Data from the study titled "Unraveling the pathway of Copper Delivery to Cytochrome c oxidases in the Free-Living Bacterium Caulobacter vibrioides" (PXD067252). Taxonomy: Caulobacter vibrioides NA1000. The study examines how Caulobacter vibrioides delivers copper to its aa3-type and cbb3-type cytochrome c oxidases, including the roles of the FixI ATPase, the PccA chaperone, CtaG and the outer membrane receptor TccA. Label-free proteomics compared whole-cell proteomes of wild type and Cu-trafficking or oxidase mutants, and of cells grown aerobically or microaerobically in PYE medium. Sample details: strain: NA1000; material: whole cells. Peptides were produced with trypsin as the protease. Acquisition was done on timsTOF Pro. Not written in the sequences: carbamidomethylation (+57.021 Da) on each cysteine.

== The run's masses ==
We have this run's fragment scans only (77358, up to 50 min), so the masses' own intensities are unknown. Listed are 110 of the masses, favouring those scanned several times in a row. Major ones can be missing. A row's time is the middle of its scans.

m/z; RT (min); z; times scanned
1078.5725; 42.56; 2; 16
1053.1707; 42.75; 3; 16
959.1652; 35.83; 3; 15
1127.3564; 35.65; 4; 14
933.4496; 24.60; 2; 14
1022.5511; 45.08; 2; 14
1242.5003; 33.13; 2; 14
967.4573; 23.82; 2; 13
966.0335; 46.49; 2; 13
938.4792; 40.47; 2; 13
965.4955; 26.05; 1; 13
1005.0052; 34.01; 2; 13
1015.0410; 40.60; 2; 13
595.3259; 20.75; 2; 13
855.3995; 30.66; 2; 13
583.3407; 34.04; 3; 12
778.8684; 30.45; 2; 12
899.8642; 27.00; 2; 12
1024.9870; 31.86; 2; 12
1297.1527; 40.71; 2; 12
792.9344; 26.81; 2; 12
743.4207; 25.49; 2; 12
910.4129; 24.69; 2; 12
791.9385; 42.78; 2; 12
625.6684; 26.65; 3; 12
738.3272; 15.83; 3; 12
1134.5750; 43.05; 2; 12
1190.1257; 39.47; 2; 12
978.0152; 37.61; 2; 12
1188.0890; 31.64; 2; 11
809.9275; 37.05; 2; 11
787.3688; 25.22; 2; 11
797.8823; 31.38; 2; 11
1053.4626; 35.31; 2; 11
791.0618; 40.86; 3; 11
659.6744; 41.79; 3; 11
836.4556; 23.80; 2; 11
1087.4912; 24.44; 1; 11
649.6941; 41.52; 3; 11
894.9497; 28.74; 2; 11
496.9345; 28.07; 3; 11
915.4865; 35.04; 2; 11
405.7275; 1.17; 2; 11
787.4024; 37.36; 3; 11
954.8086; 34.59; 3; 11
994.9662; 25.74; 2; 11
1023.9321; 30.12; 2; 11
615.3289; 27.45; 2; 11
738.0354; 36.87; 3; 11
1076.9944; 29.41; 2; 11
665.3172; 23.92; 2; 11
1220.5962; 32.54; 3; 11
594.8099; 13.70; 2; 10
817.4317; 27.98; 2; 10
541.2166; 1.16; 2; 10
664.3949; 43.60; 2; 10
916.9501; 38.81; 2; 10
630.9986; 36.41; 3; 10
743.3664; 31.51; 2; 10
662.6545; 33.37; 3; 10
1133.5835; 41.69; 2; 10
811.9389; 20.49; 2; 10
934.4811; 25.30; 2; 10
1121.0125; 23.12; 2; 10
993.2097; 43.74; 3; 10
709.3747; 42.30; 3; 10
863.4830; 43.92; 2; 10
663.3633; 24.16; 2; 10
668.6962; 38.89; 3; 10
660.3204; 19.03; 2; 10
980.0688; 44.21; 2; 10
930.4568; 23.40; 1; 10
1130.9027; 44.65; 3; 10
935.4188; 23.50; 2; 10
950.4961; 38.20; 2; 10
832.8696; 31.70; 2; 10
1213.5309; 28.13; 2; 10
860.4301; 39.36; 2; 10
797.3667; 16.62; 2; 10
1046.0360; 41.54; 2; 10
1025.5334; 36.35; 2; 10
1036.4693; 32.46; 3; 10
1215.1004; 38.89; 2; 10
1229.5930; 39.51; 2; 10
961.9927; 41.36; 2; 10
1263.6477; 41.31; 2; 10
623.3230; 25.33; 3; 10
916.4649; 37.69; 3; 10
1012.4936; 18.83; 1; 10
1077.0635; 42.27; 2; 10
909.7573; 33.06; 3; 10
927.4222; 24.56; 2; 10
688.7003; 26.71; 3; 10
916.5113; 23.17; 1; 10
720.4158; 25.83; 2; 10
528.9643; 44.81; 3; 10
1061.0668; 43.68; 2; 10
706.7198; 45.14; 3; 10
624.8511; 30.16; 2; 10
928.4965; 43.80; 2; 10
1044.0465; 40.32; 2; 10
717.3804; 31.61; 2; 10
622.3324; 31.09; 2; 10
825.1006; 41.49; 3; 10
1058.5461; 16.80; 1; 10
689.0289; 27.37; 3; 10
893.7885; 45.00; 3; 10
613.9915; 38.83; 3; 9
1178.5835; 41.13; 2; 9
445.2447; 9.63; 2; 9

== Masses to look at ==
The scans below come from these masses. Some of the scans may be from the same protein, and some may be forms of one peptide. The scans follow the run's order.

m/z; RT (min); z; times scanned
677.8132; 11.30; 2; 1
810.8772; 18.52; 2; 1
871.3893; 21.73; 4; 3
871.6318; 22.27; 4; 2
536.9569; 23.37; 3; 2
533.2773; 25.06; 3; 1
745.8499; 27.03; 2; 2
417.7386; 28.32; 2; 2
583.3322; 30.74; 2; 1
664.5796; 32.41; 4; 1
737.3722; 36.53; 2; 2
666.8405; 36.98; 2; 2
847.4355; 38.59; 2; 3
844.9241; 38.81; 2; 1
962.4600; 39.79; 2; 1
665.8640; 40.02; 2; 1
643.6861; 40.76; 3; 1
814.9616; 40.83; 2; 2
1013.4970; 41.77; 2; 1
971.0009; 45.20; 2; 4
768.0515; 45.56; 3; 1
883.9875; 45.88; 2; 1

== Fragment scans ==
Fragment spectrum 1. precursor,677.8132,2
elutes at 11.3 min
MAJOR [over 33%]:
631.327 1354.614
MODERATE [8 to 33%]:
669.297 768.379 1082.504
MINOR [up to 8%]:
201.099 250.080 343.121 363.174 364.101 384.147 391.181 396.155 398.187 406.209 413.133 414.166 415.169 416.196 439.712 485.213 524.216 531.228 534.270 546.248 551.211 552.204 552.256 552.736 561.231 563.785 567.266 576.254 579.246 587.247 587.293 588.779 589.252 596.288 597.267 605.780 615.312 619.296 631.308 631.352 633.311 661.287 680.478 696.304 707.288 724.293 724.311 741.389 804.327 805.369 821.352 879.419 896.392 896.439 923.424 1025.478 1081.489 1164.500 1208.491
Explained peaks: 406.209 is y4, 534.270 is y5 +Q, 631.327 is y6 +P, 768.379 is y7 +H, 896.439 is y8 +Q, 1025.478 is y9 +E, 1082.504 is y10 +G, 605.780 is y11^2+ +Q, 587.247 is b6, 724.293 is b7 +H, 821.352 is b8 +P, 1208.491 is b12, 879.419 is y8-NH3, 597.267 is y11-NH3^2+, 804.327 is b8-NH3, 696.304 is a7, 669.297 is p-NH3^2+, 1354.614 is p, 363.174 is QHP internal, 485.213 is PQGAM internal
Putative IDs:
1. GSQGEQHPQGAMK [firm]
From: ATP-dependent nuclease subunit B AddB (addB, A0A0H3CC48)

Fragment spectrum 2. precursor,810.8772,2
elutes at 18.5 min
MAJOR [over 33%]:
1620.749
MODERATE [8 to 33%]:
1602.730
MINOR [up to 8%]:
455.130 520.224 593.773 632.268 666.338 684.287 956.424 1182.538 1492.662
Explained peaks: 666.338 is y6, 1620.749 is p
Putative IDs:
1. ARPDRDEDMVMTGK [tentative]
From: Xanthine dehydrogenase large subunit (CCNA_02701, A0A0H3CAI4), if the peptide is right

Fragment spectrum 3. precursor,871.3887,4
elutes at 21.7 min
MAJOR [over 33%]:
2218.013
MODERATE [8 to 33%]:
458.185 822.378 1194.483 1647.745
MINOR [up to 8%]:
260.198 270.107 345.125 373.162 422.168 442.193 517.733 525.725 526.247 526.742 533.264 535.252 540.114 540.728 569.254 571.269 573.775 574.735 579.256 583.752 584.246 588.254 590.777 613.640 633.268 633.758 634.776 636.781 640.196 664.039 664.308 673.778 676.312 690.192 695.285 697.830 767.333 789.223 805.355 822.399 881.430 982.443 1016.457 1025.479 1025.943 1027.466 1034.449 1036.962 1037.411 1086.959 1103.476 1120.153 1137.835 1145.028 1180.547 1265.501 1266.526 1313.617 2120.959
Explained peaks: 260.198 is y2 +LK, 533.264 is y10^2+, 1647.745 is y16, 1025.479 is y20^2+, 2120.959 is y21 +A, 2218.013 is y22 +P, 1145.028 is y23^2+ +A, 1137.835 is y34^3+, 664.308 is b7, 822.378 is b9 +SA, 1034.449 is b11 +PD, 517.733 is b11^2+, 1194.483 is b12 +C, 1265.501 is b13 +A, 633.268 is b13^2+, 767.333 is y15-NH3^2+, 270.107 is b3-H2O, 1016.457 is b11-H2O, 458.185 is PASSD internal, 571.269 is PASSDI internal
Putative IDs:
1. ASEAPHASAPDCAPASSDIPQQDGGSTNGHGHDLK [good]
From: Probable potassium transport system protein Kup (kup, B8GXM1)

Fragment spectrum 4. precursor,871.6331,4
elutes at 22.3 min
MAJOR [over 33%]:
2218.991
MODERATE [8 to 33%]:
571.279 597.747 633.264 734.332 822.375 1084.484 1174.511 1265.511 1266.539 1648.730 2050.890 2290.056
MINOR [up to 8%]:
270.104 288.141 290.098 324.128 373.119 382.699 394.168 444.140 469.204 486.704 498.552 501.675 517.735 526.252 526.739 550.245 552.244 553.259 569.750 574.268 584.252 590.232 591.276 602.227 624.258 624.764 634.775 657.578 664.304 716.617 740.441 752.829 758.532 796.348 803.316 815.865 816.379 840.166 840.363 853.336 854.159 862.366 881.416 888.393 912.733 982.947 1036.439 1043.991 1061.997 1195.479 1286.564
Explained peaks: 1648.730 is y16, 550.245 is y16^3+, 881.416 is y17^2+ +I, 2050.890 is y20 +SSD, 2218.991 is y22 +PA, 2290.056 is y23 +A, 664.304 is b7, 822.375 is b9 +SA, 517.735 is b11^2+ +PD, 597.747 is b12^2+ +C, 1265.511 is b13 +A, 633.264 is b13^2+, 553.259 is y11-H2O^2+, 815.865 is y16-H2O^2+, 270.104 is b3-H2O, 624.258 is b13-H2O^2+, 290.098 is SSD internal, 373.119 is PDC internal, 469.204 is PQQD internal
Putative IDs:
1. ASEAPHASAPDCAPASSDIPQQDGGSTN[Deamidated]GHGHDLK [tentative]
2. ASEAPHASAPDCAPASSDIPQ[Deamidated]QDGGSTNGHGHDLK [speculative]
3. ASEAPHASAPDCAPASSDIPQQ[Deamidated]DGGSTNGHGHDLK [speculative]
Same sequence; the site is what is uncertain.
From: Probable potassium transport system protein Kup (kup, B8GXM1), if the peptide is right

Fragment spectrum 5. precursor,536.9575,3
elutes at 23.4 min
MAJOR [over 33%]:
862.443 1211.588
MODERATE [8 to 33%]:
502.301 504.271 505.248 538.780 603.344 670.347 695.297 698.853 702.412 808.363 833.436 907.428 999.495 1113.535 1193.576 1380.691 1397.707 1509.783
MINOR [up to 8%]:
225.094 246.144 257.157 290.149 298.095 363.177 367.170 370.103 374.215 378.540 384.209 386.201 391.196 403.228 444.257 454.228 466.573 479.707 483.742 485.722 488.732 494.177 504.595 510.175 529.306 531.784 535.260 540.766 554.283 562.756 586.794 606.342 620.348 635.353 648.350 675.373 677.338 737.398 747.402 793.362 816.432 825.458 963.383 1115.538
Explained peaks: 403.228 is y3 +EVR, 502.301 is y4 +V, 603.344 is y5 +T, 702.412 is y6 +V, 862.443 is y7 +C, 999.495 is y8 +H, 1211.588 is y10 +PD, 670.347 is y11^2+ +K, 698.853 is y12^2+ +G, 1509.783 is y13 +L, 747.402 is b7, 374.215 is b7^2+, 907.428 is b8 +C, 454.228 is b8^2+, 554.283 is b10^2+ +VT, 257.157 is y2-NH3, 386.201 is y3-NH3, 1193.576 is y10-H2O, 298.095 is HC internal, 510.175 is PDHC internal
Putative IDs:
1. VLGKPDHCVTVEVR [firm]
From: Xanthine dehydrogenase large subunit (CCNA_02701, A0A0H3CAI4)

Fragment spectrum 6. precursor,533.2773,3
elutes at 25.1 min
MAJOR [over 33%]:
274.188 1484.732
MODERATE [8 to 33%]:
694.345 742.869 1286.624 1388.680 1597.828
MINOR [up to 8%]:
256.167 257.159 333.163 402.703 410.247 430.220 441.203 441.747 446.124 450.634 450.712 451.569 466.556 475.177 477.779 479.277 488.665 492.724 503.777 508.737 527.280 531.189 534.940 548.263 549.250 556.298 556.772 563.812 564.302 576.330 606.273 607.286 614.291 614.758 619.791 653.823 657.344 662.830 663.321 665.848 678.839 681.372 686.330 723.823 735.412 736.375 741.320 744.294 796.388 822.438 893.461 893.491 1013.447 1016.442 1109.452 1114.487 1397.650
Explained peaks: 274.188 is y2 +VR, 477.779 is y8^2+, 563.812 is y10^2+ +GD, 1286.624 is y11 +C, 694.345 is y12^2+ +T, 1484.732 is y13 +P, 742.869 is y13^2+, 662.830 is b12^2+, 257.159 is y2-NH3, 653.823 is b12-H2O^2+, 527.280 is p-H2O^3+, 531.189 is PTCGD internal
Putative IDs:
1. IPTCGDRPAQLDVR [good]
From: Xanthine dehydrogenase large subunit (CCNA_02701, A0A0H3CAI4)

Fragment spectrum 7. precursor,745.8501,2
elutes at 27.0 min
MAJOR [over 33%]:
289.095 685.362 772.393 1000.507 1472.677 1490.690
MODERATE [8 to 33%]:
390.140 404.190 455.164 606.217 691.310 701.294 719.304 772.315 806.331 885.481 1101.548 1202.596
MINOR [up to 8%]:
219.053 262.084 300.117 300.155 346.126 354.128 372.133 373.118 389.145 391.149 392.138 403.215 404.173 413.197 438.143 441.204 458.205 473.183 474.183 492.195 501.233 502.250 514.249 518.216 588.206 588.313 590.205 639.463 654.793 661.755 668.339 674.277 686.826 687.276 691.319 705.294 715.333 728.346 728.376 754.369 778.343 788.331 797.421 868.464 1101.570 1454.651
Explained peaks: 404.190 is y3 +NDR, 588.313 is y5 +AI, 685.362 is y6 +P, 772.393 is y7 +S, 885.481 is y8 +L, 1000.507 is y9 +D, 1101.548 is y10 +T, 1202.596 is y11 +T, 289.095 is b3 +CGA, 390.140 is b4 +T, 606.217 is b6 +TD, 719.304 is b7 +L, 806.331 is b8 +S, 668.339 is y6-NH3, 372.133 is b4-H2O, 473.183 is b5-H2O, 588.206 is b6-H2O, 701.294 is b7-H2O, 788.331 is b8-H2O, 691.310 is a7, 778.343 is a8, 1490.690 is p
Putative IDs:
1. CGATTDLSPAINDR [firm]
From: Xanthine dehydrogenase large subunit (CCNA_02701, A0A0H3CAI4)

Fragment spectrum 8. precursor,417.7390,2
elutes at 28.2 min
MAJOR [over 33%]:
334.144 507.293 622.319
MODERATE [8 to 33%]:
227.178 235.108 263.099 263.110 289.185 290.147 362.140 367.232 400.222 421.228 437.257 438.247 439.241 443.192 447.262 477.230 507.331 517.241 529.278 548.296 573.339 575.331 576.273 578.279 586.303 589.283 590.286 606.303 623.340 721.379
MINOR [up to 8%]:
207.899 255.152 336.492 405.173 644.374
Explained peaks: 289.185 is y3 +AAK, 507.293 is y5 +FA, 622.319 is y6 +D, 721.379 is y7 +V
Putative IDs:
1. LVDFAAAK [firm]
From: Xanthine dehydrogenase large subunit (CCNA_02701, A0A0H3CAI4)

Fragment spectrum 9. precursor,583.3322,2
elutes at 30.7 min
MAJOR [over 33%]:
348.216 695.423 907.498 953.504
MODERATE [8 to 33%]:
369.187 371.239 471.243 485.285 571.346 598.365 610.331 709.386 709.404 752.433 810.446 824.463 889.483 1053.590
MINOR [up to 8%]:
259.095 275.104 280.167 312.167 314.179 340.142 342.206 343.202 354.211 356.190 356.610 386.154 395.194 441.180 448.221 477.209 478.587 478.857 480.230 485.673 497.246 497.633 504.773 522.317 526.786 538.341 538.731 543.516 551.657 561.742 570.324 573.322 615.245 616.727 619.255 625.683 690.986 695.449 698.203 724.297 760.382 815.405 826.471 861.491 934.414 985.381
Explained peaks: 371.239 is y3 +PVR, 485.285 is y4 +N, 598.365 is y5 +L, 695.423 is y6 +P, 348.216 is y6^2+, 824.463 is y7 +E, 953.504 is y8 +E, 526.786 is y9^2+ +V, 342.206 is b3 +LVE, 471.243 is b4 +E, 354.211 is y3-NH3
Putative IDs:
1. LVEEPLNPVR [firm]
From: ATP-dependent nuclease subunit B AddB (addB, A0A0H3CC48)
Likely co-fragmented peptide: EMPTVIQGGVH (2+), giving 312.167 is y3, 369.187 is y4, 497.246 is y5, 610.331 is y6, 810.446 is y8, 907.498 is y9

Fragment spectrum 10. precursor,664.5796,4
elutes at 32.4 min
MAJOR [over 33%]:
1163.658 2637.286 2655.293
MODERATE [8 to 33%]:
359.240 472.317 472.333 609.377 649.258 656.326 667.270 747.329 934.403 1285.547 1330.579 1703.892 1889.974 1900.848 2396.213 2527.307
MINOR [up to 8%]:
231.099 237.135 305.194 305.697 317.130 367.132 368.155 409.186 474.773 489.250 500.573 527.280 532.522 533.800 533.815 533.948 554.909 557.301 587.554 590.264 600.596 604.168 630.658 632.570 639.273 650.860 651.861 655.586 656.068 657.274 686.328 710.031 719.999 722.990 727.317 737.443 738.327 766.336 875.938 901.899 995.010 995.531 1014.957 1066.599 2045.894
Explained peaks: 359.240 is y3 +IAR, 472.317 is y4 +L, 609.377 is y5 +H, 305.194 is y5^2+, 737.443 is y6 +Q, 1066.599 is y9 +TEV, 533.800 is y9^2+, 1163.658 is y10 +P, 650.860 is y11^2+ +H, 1703.892 is y15, 1889.974 is y16 +W, 630.658 is y16^3+, 995.010 is y17^2+ +V, 667.270 is b6, 766.336 is b7 +V, 474.773 is y8-NH3^2+, 649.258 is b6-H2O, 934.403 is b8-H2O, 738.327 is b13-NH3^2+, 901.899 is b16-NH3^2+, 1900.848 is b17-H2O, 1014.957 is b18-H2O^2+, 231.099 is a2, 639.273 is a6, 2655.293 is p, 409.186 is GDVH internal
Putative IDs:
1. EEGDVHVWSSTQHPTEVQHLIAR [good]
From: Xanthine dehydrogenase large subunit (CCNA_02701, A0A0H3CAI4)

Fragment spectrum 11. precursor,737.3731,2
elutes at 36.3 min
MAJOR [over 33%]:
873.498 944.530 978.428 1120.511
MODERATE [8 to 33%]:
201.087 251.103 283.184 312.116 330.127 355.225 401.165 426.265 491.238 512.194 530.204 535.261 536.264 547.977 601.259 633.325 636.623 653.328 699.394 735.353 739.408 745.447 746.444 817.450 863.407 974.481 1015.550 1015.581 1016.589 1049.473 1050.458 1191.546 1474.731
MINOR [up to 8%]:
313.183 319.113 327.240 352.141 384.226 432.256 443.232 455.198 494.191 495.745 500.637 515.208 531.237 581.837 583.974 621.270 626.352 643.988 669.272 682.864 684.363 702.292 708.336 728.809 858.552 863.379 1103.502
Explained peaks: 745.447 is y6, 873.498 is y8 +GA, 944.530 is y9 +A, 1015.581 is y10 +A, 201.087 is b2 +AE, 330.127 is b3 +E, 530.204 is b5 +EA, 312.116 is b3-H2O, 512.194 is b5-H2O, 401.165 is EEAA internal, 1016.589 is y10 M+1
Putative IDs:
1. AEEEAAGACALLLR [good]
From: ATP-dependent nuclease subunit B AddB (addB, A0A0H3CC48)

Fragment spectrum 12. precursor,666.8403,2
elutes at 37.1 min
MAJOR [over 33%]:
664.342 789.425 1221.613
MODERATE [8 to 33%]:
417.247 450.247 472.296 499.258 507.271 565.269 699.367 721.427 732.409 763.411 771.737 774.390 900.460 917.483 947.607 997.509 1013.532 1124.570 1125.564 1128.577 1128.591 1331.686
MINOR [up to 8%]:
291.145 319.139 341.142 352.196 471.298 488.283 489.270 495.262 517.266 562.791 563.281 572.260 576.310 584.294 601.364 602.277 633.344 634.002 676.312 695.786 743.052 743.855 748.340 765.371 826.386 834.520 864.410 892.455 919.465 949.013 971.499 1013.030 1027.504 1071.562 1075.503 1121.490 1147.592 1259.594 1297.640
Explained peaks: 417.247 is y3 +IER, 488.283 is y4 +A, 601.364 is y5 +L, 732.409 is y6 +M, 789.425 is y7 +G, 917.483 is y8 +Q, 1071.562 is y10 +GP, 1128.577 is y11 +G, 319.139 is b4, 900.460 is y8-NH3, 997.509 is y9-NH3, 499.258 is y9-NH3^2+, 291.145 is a4
Putative IDs:
1. GFGGPQGMLAIER [tentative]
2. GFGGPQGMIAIER [tentative]
The sequence fits with Ile and with Leu.
From: Xanthine dehydrogenase large subunit (CCNA_02701, A0A0H3CAI4)
Likely co-fragmented peptide: KQLTHLLIYNNGEHPHQAQNPEVVDFAGR (5+), giving 450.247 is y4, 565.269 is y5, 664.342 is y6, 721.427 is b6, 763.411 is y7, 834.520 is b7, 892.455 is y8

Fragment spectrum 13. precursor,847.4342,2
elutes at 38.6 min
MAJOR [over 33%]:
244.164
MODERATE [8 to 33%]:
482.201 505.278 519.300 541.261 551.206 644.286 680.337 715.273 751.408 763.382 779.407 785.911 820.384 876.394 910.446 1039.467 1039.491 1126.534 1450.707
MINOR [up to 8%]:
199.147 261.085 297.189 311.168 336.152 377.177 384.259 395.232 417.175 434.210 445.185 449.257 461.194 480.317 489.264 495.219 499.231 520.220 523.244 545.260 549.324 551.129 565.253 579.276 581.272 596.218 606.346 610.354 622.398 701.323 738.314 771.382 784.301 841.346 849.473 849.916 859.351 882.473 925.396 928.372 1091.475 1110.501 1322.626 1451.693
Explained peaks: 244.164 is y2 +PK, 199.147 is b2 +VV, 779.407 is b7, 910.446 is b8 +M, 1039.491 is b9 +E, 1126.534 is b10 +S, 1450.707 is b13 +PNI, 395.232 is b4-NH3, 482.201 is NYGF internal
Putative IDs:
1. VVVNYGFMESPNIPK [good]
From: Probable potassium transport system protein Kup (kup, B8GXM1)

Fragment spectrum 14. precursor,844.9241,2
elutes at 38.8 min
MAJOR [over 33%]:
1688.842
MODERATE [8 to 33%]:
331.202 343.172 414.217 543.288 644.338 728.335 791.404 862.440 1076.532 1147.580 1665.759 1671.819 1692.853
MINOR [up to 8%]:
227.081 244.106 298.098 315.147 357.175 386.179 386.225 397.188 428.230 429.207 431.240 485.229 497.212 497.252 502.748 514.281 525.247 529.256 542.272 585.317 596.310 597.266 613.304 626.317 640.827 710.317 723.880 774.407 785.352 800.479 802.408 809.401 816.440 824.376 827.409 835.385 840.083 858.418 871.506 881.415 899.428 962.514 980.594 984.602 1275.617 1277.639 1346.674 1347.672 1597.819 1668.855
Explained peaks: 543.288 is y5, 644.338 is y6 +T, 791.404 is y7 +F, 862.440 is y8 +A, 1076.532 is y10 +DV, 1147.580 is y11 +A, 1275.617 is y12 +Q, 1346.674 is y13 +A, 244.106 is b2 +WG, 343.172 is b3 +V, 414.217 is b4 +A, 542.272 is b5 +Q, 613.304 is b6 +A, 728.335 is b7 +D, 827.409 is b8 +V, 428.230 is y4-H2O, 429.207 is y4-NH3, 626.317 is y6-H2O, 525.247 is b5-NH3, 710.317 is b7-H2O, 809.401 is b8-H2O, 881.415 is b9-NH3, 585.317 is a6, 1688.842 is p, 357.175 is ADVA internal, 1347.672 is y13 M+1
Putative IDs:
1. WGVAQADVAFTPDGVR [firm]
From: Xanthine dehydrogenase large subunit (CCNA_02701, A0A0H3CAI4)

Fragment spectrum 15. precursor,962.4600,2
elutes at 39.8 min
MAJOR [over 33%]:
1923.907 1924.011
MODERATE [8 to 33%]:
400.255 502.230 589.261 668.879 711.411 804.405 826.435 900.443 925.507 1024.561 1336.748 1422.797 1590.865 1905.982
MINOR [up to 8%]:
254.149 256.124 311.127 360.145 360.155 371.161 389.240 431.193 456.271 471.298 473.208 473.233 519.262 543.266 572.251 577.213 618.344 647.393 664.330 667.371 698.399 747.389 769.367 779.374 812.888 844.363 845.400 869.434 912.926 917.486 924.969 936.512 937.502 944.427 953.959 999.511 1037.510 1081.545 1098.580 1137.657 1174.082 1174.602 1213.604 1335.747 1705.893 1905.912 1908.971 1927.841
Explained peaks: 519.262 is y5, 618.344 is y6 +V, 747.389 is y7 +E, 804.405 is y8 +G, 917.486 is y9 +L, 812.888 is y16^2+, 912.926 is y18^2+ +AE, 844.363 is b9, 900.443 is y9-NH3, 953.959 is p-NH3^2+, 1923.907 is p
Putative IDs:
1. VAEGSGEDVYLGEVMAAAR [good]
From: beta-glucosidase (CCNA_01162, A0A0H3C5R6)
Likely co-fragmented peptide: FADPASPTLVVDPVDPGVK (2+), giving 400.255 is y4, 431.193 is b4, 502.230 is b5, 589.261 is b6, 826.435 is y8, 999.511 is b10, 1098.580 is b11, 1137.657 is y11, 1213.604 is b12, 1335.747 is y13, 1705.893 is y17

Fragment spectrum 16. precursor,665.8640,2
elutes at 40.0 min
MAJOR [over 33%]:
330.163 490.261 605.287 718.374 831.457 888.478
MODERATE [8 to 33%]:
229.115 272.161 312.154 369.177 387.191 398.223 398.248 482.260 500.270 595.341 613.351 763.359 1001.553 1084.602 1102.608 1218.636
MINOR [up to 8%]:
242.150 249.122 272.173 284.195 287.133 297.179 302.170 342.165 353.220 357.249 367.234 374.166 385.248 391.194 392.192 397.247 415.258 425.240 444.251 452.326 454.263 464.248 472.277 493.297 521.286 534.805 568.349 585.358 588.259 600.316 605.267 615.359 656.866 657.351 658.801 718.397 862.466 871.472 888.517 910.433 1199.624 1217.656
Explained peaks: 391.194 is y3 +SER, 490.261 is y4 +V, 605.287 is y5 +D, 718.374 is y6 +I, 831.457 is y7 +L, 888.478 is y8 +G, 1001.553 is y9 +L, 1102.608 is y10 +T, 1217.656 is y11 +D, 229.115 is b2 +LD, 330.163 is b3 +T, 500.270 is b5 +LG, 613.351 is b6 +L, 287.133 is y2-NH3, 374.166 is y3-NH3, 588.259 is y5-NH3, 1084.602 is y10-H2O, 1199.624 is y11-H2O, 600.316 is y11-H2O^2+, 312.154 is b3-H2O, 425.240 is b4-H2O, 482.260 is b5-H2O, 595.341 is b6-H2O, 302.170 is a3, 472.277 is a5, 585.358 is a6, 656.866 is p-H2O^2+, 657.351 is p-NH3^2+, 272.161 is TLG internal, 284.195 is LGL internal
Putative IDs:
1. LDTLGLIDVSER [firm]
From: ATP-dependent nuclease subunit B AddB (addB, A0A0H3CC48)

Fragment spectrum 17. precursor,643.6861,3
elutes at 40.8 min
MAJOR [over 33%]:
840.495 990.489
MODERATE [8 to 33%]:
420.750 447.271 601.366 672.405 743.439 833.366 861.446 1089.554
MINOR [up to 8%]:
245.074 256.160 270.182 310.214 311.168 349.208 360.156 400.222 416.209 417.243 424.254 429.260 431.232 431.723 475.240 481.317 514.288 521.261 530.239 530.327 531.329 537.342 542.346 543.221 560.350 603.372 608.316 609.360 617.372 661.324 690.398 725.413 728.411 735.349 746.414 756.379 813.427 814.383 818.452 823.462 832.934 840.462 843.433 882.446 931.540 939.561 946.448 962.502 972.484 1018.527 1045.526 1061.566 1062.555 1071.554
Explained peaks: 417.243 is y3 +LER, 530.327 is y4 +L, 601.366 is y5 +A, 672.405 is y6 +A, 743.439 is y7 +A, 840.495 is y8 +P, 420.750 is y8^2+, 939.561 is y9 +V, 447.271 is b4, 560.350 is b5 +L, 617.372 is b6 +G, 746.414 is b7 +E, 861.446 is b8 +D, 431.232 is b8^2+, 990.489 is b9 +E, 1089.554 is b10 +V, 400.222 is y3-NH3, 823.462 is y8-NH3, 429.260 is b4-H2O, 542.346 is b5-H2O, 728.411 is b7-H2O, 843.433 is b8-H2O, 972.484 is b9-H2O, 1071.554 is b10-H2O, 1061.566 is a10, 270.182 is VLG internal, 310.214 is PLV internal, 311.168 is PAAA internal, 424.254 is PAAAL internal, 537.342 is PAAALL internal, 609.360 is PLVLGE internal
Putative IDs:
1. HPLVLGEDEVPAAALLER [firm]
From: ATP-dependent nuclease subunit B AddB (addB, A0A0H3CC48)

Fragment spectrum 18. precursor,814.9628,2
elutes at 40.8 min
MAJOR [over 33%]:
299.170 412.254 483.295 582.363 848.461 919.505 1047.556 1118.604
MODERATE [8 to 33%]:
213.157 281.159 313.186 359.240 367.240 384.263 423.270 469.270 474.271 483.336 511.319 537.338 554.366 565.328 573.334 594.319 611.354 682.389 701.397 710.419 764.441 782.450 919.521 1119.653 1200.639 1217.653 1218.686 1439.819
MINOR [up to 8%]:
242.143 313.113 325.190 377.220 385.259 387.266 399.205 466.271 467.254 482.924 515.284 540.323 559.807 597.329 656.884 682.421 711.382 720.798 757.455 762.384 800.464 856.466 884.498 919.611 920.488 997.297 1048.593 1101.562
Explained peaks: 359.240 is y3 +IAR, 474.271 is y4 +D, 573.334 is y5 +V, 701.397 is y6 +Q, 848.461 is y7 +F, 919.505 is y8 +A, 1047.556 is y9 +Q, 1118.604 is y10 +A, 559.807 is y10^2+, 1217.653 is y11 +V, 299.170 is b3 +VAQ, 412.254 is b4 +I, 511.319 is b5 +V, 582.363 is b6 +A, 710.419 is b7 +Q, 515.284 is y9-H2O^2+, 1101.562 is y10-NH3, 1200.639 is y11-NH3, 656.884 is y12-H2O^2+, 281.159 is b3-H2O, 565.328 is b6-NH3, 764.441 is b8-NH3, 384.263 is a4, 554.366 is a6, 682.421 is a7, 313.186 is AQI internal
Putative IDs:
1. VAQIVAQAFQVDIAR [firm]
From: Xanthine dehydrogenase large subunit (CCNA_02701, A0A0H3CAI4)

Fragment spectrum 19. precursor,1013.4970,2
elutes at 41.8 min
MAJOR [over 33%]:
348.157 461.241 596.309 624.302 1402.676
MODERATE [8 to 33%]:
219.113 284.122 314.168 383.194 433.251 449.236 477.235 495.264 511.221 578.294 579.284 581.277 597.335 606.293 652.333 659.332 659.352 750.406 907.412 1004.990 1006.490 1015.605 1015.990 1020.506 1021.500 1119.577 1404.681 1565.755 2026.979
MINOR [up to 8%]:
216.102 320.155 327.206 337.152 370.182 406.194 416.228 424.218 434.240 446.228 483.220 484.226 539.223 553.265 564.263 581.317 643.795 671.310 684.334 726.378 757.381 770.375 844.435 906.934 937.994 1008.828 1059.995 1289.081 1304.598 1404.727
Explained peaks: 652.333 is y6, 1020.506 is y10, 1119.577 is y11 +V, 1402.676 is y14 +PDA, 1565.755 is y15 +Y, 219.113 is b2 +FA, 348.157 is b3 +E, 461.241 is b4 +L, 624.302 is b5 +Y, 907.412 is b8 +PDA, 1006.490 is b9 +V, 406.194 is y3-NH3, 477.235 is y4-NH3, 564.263 is y5-NH3, 606.293 is b5-H2O, 320.155 is a3, 596.309 is a5, 1004.990 is p-NH3^2+, 383.194 is PDAV internal
Putative IDs:
1. FAELYPDAVPAEAASAFEK [good]
From: ATP-dependent nuclease subunit B AddB (addB, A0A0H3CC48)

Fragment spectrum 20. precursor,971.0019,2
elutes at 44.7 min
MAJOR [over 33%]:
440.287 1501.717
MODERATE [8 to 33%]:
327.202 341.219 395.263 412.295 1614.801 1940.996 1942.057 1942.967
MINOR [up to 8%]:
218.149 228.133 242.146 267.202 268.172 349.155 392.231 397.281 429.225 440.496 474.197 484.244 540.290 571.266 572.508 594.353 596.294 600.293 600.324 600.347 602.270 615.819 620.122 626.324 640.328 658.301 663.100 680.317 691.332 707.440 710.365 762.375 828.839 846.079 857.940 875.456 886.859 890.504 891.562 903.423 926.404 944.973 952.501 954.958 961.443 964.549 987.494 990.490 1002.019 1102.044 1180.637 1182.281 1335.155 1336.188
Explained peaks: 218.149 is y2 +AK, 691.332 is y6, 762.375 is y7 +A, 875.456 is y8 +L, 990.490 is y9 +D, 1501.717 is y14, 1614.801 is y15 +L, 228.133 is b3 +GAV, 327.202 is b4 +V, 440.287 is b5 +L, 594.353 is b7 +PG, 707.440 is b8 +L, 1940.996 is p, 474.197 is DTAW internal
Putative IDs:
1. GAVVLPGLDEDLADTAWAK [firm]
From: ATP-dependent nuclease subunit B AddB (addB, A0A0H3CC48)

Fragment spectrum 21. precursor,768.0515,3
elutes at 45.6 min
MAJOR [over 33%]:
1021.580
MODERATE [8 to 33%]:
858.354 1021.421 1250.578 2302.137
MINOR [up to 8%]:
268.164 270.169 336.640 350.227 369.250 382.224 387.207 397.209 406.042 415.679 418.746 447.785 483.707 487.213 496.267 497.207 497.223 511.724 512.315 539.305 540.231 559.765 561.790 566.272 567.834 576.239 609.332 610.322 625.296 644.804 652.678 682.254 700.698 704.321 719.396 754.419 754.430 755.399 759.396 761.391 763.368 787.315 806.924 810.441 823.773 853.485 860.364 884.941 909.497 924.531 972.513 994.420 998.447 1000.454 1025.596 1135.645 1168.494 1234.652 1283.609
Explained peaks: 754.419 is y6, 853.485 is y7 +V, 924.531 is y8 +A, 1021.580 is y9 +P, 567.834 is y10^2+ +L, 700.698 is y18^3+, 487.213 is b4, 787.315 is b7 +ADN, 858.354 is b8 +A, 1021.421 is b9 +Y, 1168.494 is b10 +F, 806.924 is y14-NH3^2+, 540.231 is b5-H2O, 576.239 is b10-NH3^2+, 2302.137 is p, 268.164 is PAV internal, 397.209 is PAVE internal
Putative IDs:
1. AMFHADNAYFLPAVEILSHR [good]
From: Xanthine dehydrogenase large subunit (CCNA_02701, A0A0H3CAI4)

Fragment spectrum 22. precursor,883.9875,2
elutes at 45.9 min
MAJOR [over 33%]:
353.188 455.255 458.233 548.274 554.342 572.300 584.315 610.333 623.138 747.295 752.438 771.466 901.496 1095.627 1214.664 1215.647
Explained peaks: nothing assigned
Putative IDs: no peptide assigned

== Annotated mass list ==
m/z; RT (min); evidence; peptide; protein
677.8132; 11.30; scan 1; GSQGEQHPQGAMK; addB
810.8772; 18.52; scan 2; ARPDRDEDMVMTGK (uncertain); Xanthine dehydrogenase large subunit (A0A0H3CAI4), if the peptide is right
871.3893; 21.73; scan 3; ASEAPHASAPDCAPASSDIPQQDGGSTNGHGHDLK; kup
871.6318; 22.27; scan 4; ASEAPHASAPDCAPASSDIPQQDGGSTN[Deamidated]GHGHDLK (only a guess); kup, if the peptide is right
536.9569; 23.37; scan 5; VLGKPDHCVTVEVR; Xanthine dehydrogenase large subunit (A0A0H3CAI4)
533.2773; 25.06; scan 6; IPTCGDRPAQLDVR; Xanthine dehydrogenase large subunit (A0A0H3CAI4)
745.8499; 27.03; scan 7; CGATTDLSPAINDR; Xanthine dehydrogenase large subunit (A0A0H3CAI4)
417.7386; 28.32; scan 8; LVDFAAAK; Xanthine dehydrogenase large subunit (A0A0H3CAI4)
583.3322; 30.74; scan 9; LVEEPLNPVR; addB
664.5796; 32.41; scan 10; EEGDVHVWSSTQHPTEVQHLIAR; Xanthine dehydrogenase large subunit (A0A0H3CAI4)
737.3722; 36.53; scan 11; AEEEAAGACALLLR; addB
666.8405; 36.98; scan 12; GFGGPQGMLAIER (I or L uncertain); Xanthine dehydrogenase large subunit (A0A0H3CAI4)
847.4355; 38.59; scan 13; VVVNYGFMESPNIPK; kup
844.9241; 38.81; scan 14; WGVAQADVAFTPDGVR; Xanthine dehydrogenase large subunit (A0A0H3CAI4)
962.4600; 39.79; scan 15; VAEGSGEDVYLGEVMAAAR; beta-glucosidase (A0A0H3C5R6)
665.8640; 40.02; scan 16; LDTLGLIDVSER; addB
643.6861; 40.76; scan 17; HPLVLGEDEVPAAALLER; addB
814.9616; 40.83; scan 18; VAQIVAQAFQVDIAR; Xanthine dehydrogenase large subunit (A0A0H3CAI4)
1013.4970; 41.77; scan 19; FAELYPDAVPAEAASAFEK; addB
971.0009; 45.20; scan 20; GAVVLPGLDEDLADTAWAK; addB
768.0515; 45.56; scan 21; AMFHADNAYFLPAVEILSHR; Xanthine dehydrogenase large subunit (A0A0H3CAI4)
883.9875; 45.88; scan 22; unassigned; -

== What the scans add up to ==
- Scans 1, 9, 11, 16, 17, 19 and 20: 7 peptides of ATP-dependent nuclease subunit B AddB (addB, A0A0H3CC48). These scans cover residues 188-199, 245-263, 266-278, 353-366, 423-432, 439-456 and 769-787 of its 996 residues.
- Scans 3 and 13: 2 peptides of Probable potassium transport system protein Kup (kup, B8GXM1). These scans cover residues 2-36 and 579-593 of its 665 residues. Scan 4 may belong here too.
- Scans 5, 6, 7, 8, 10, 12, 14, 18 and 21: 9 peptides of Xanthine dehydrogenase large subunit (CCNA_02701, A0A0H3CAI4). These scans cover residues 200-236, 311-344, 357-369, 492-506, 547-570 and 694-707 of its 779 residues. Scan 2 may belong here too.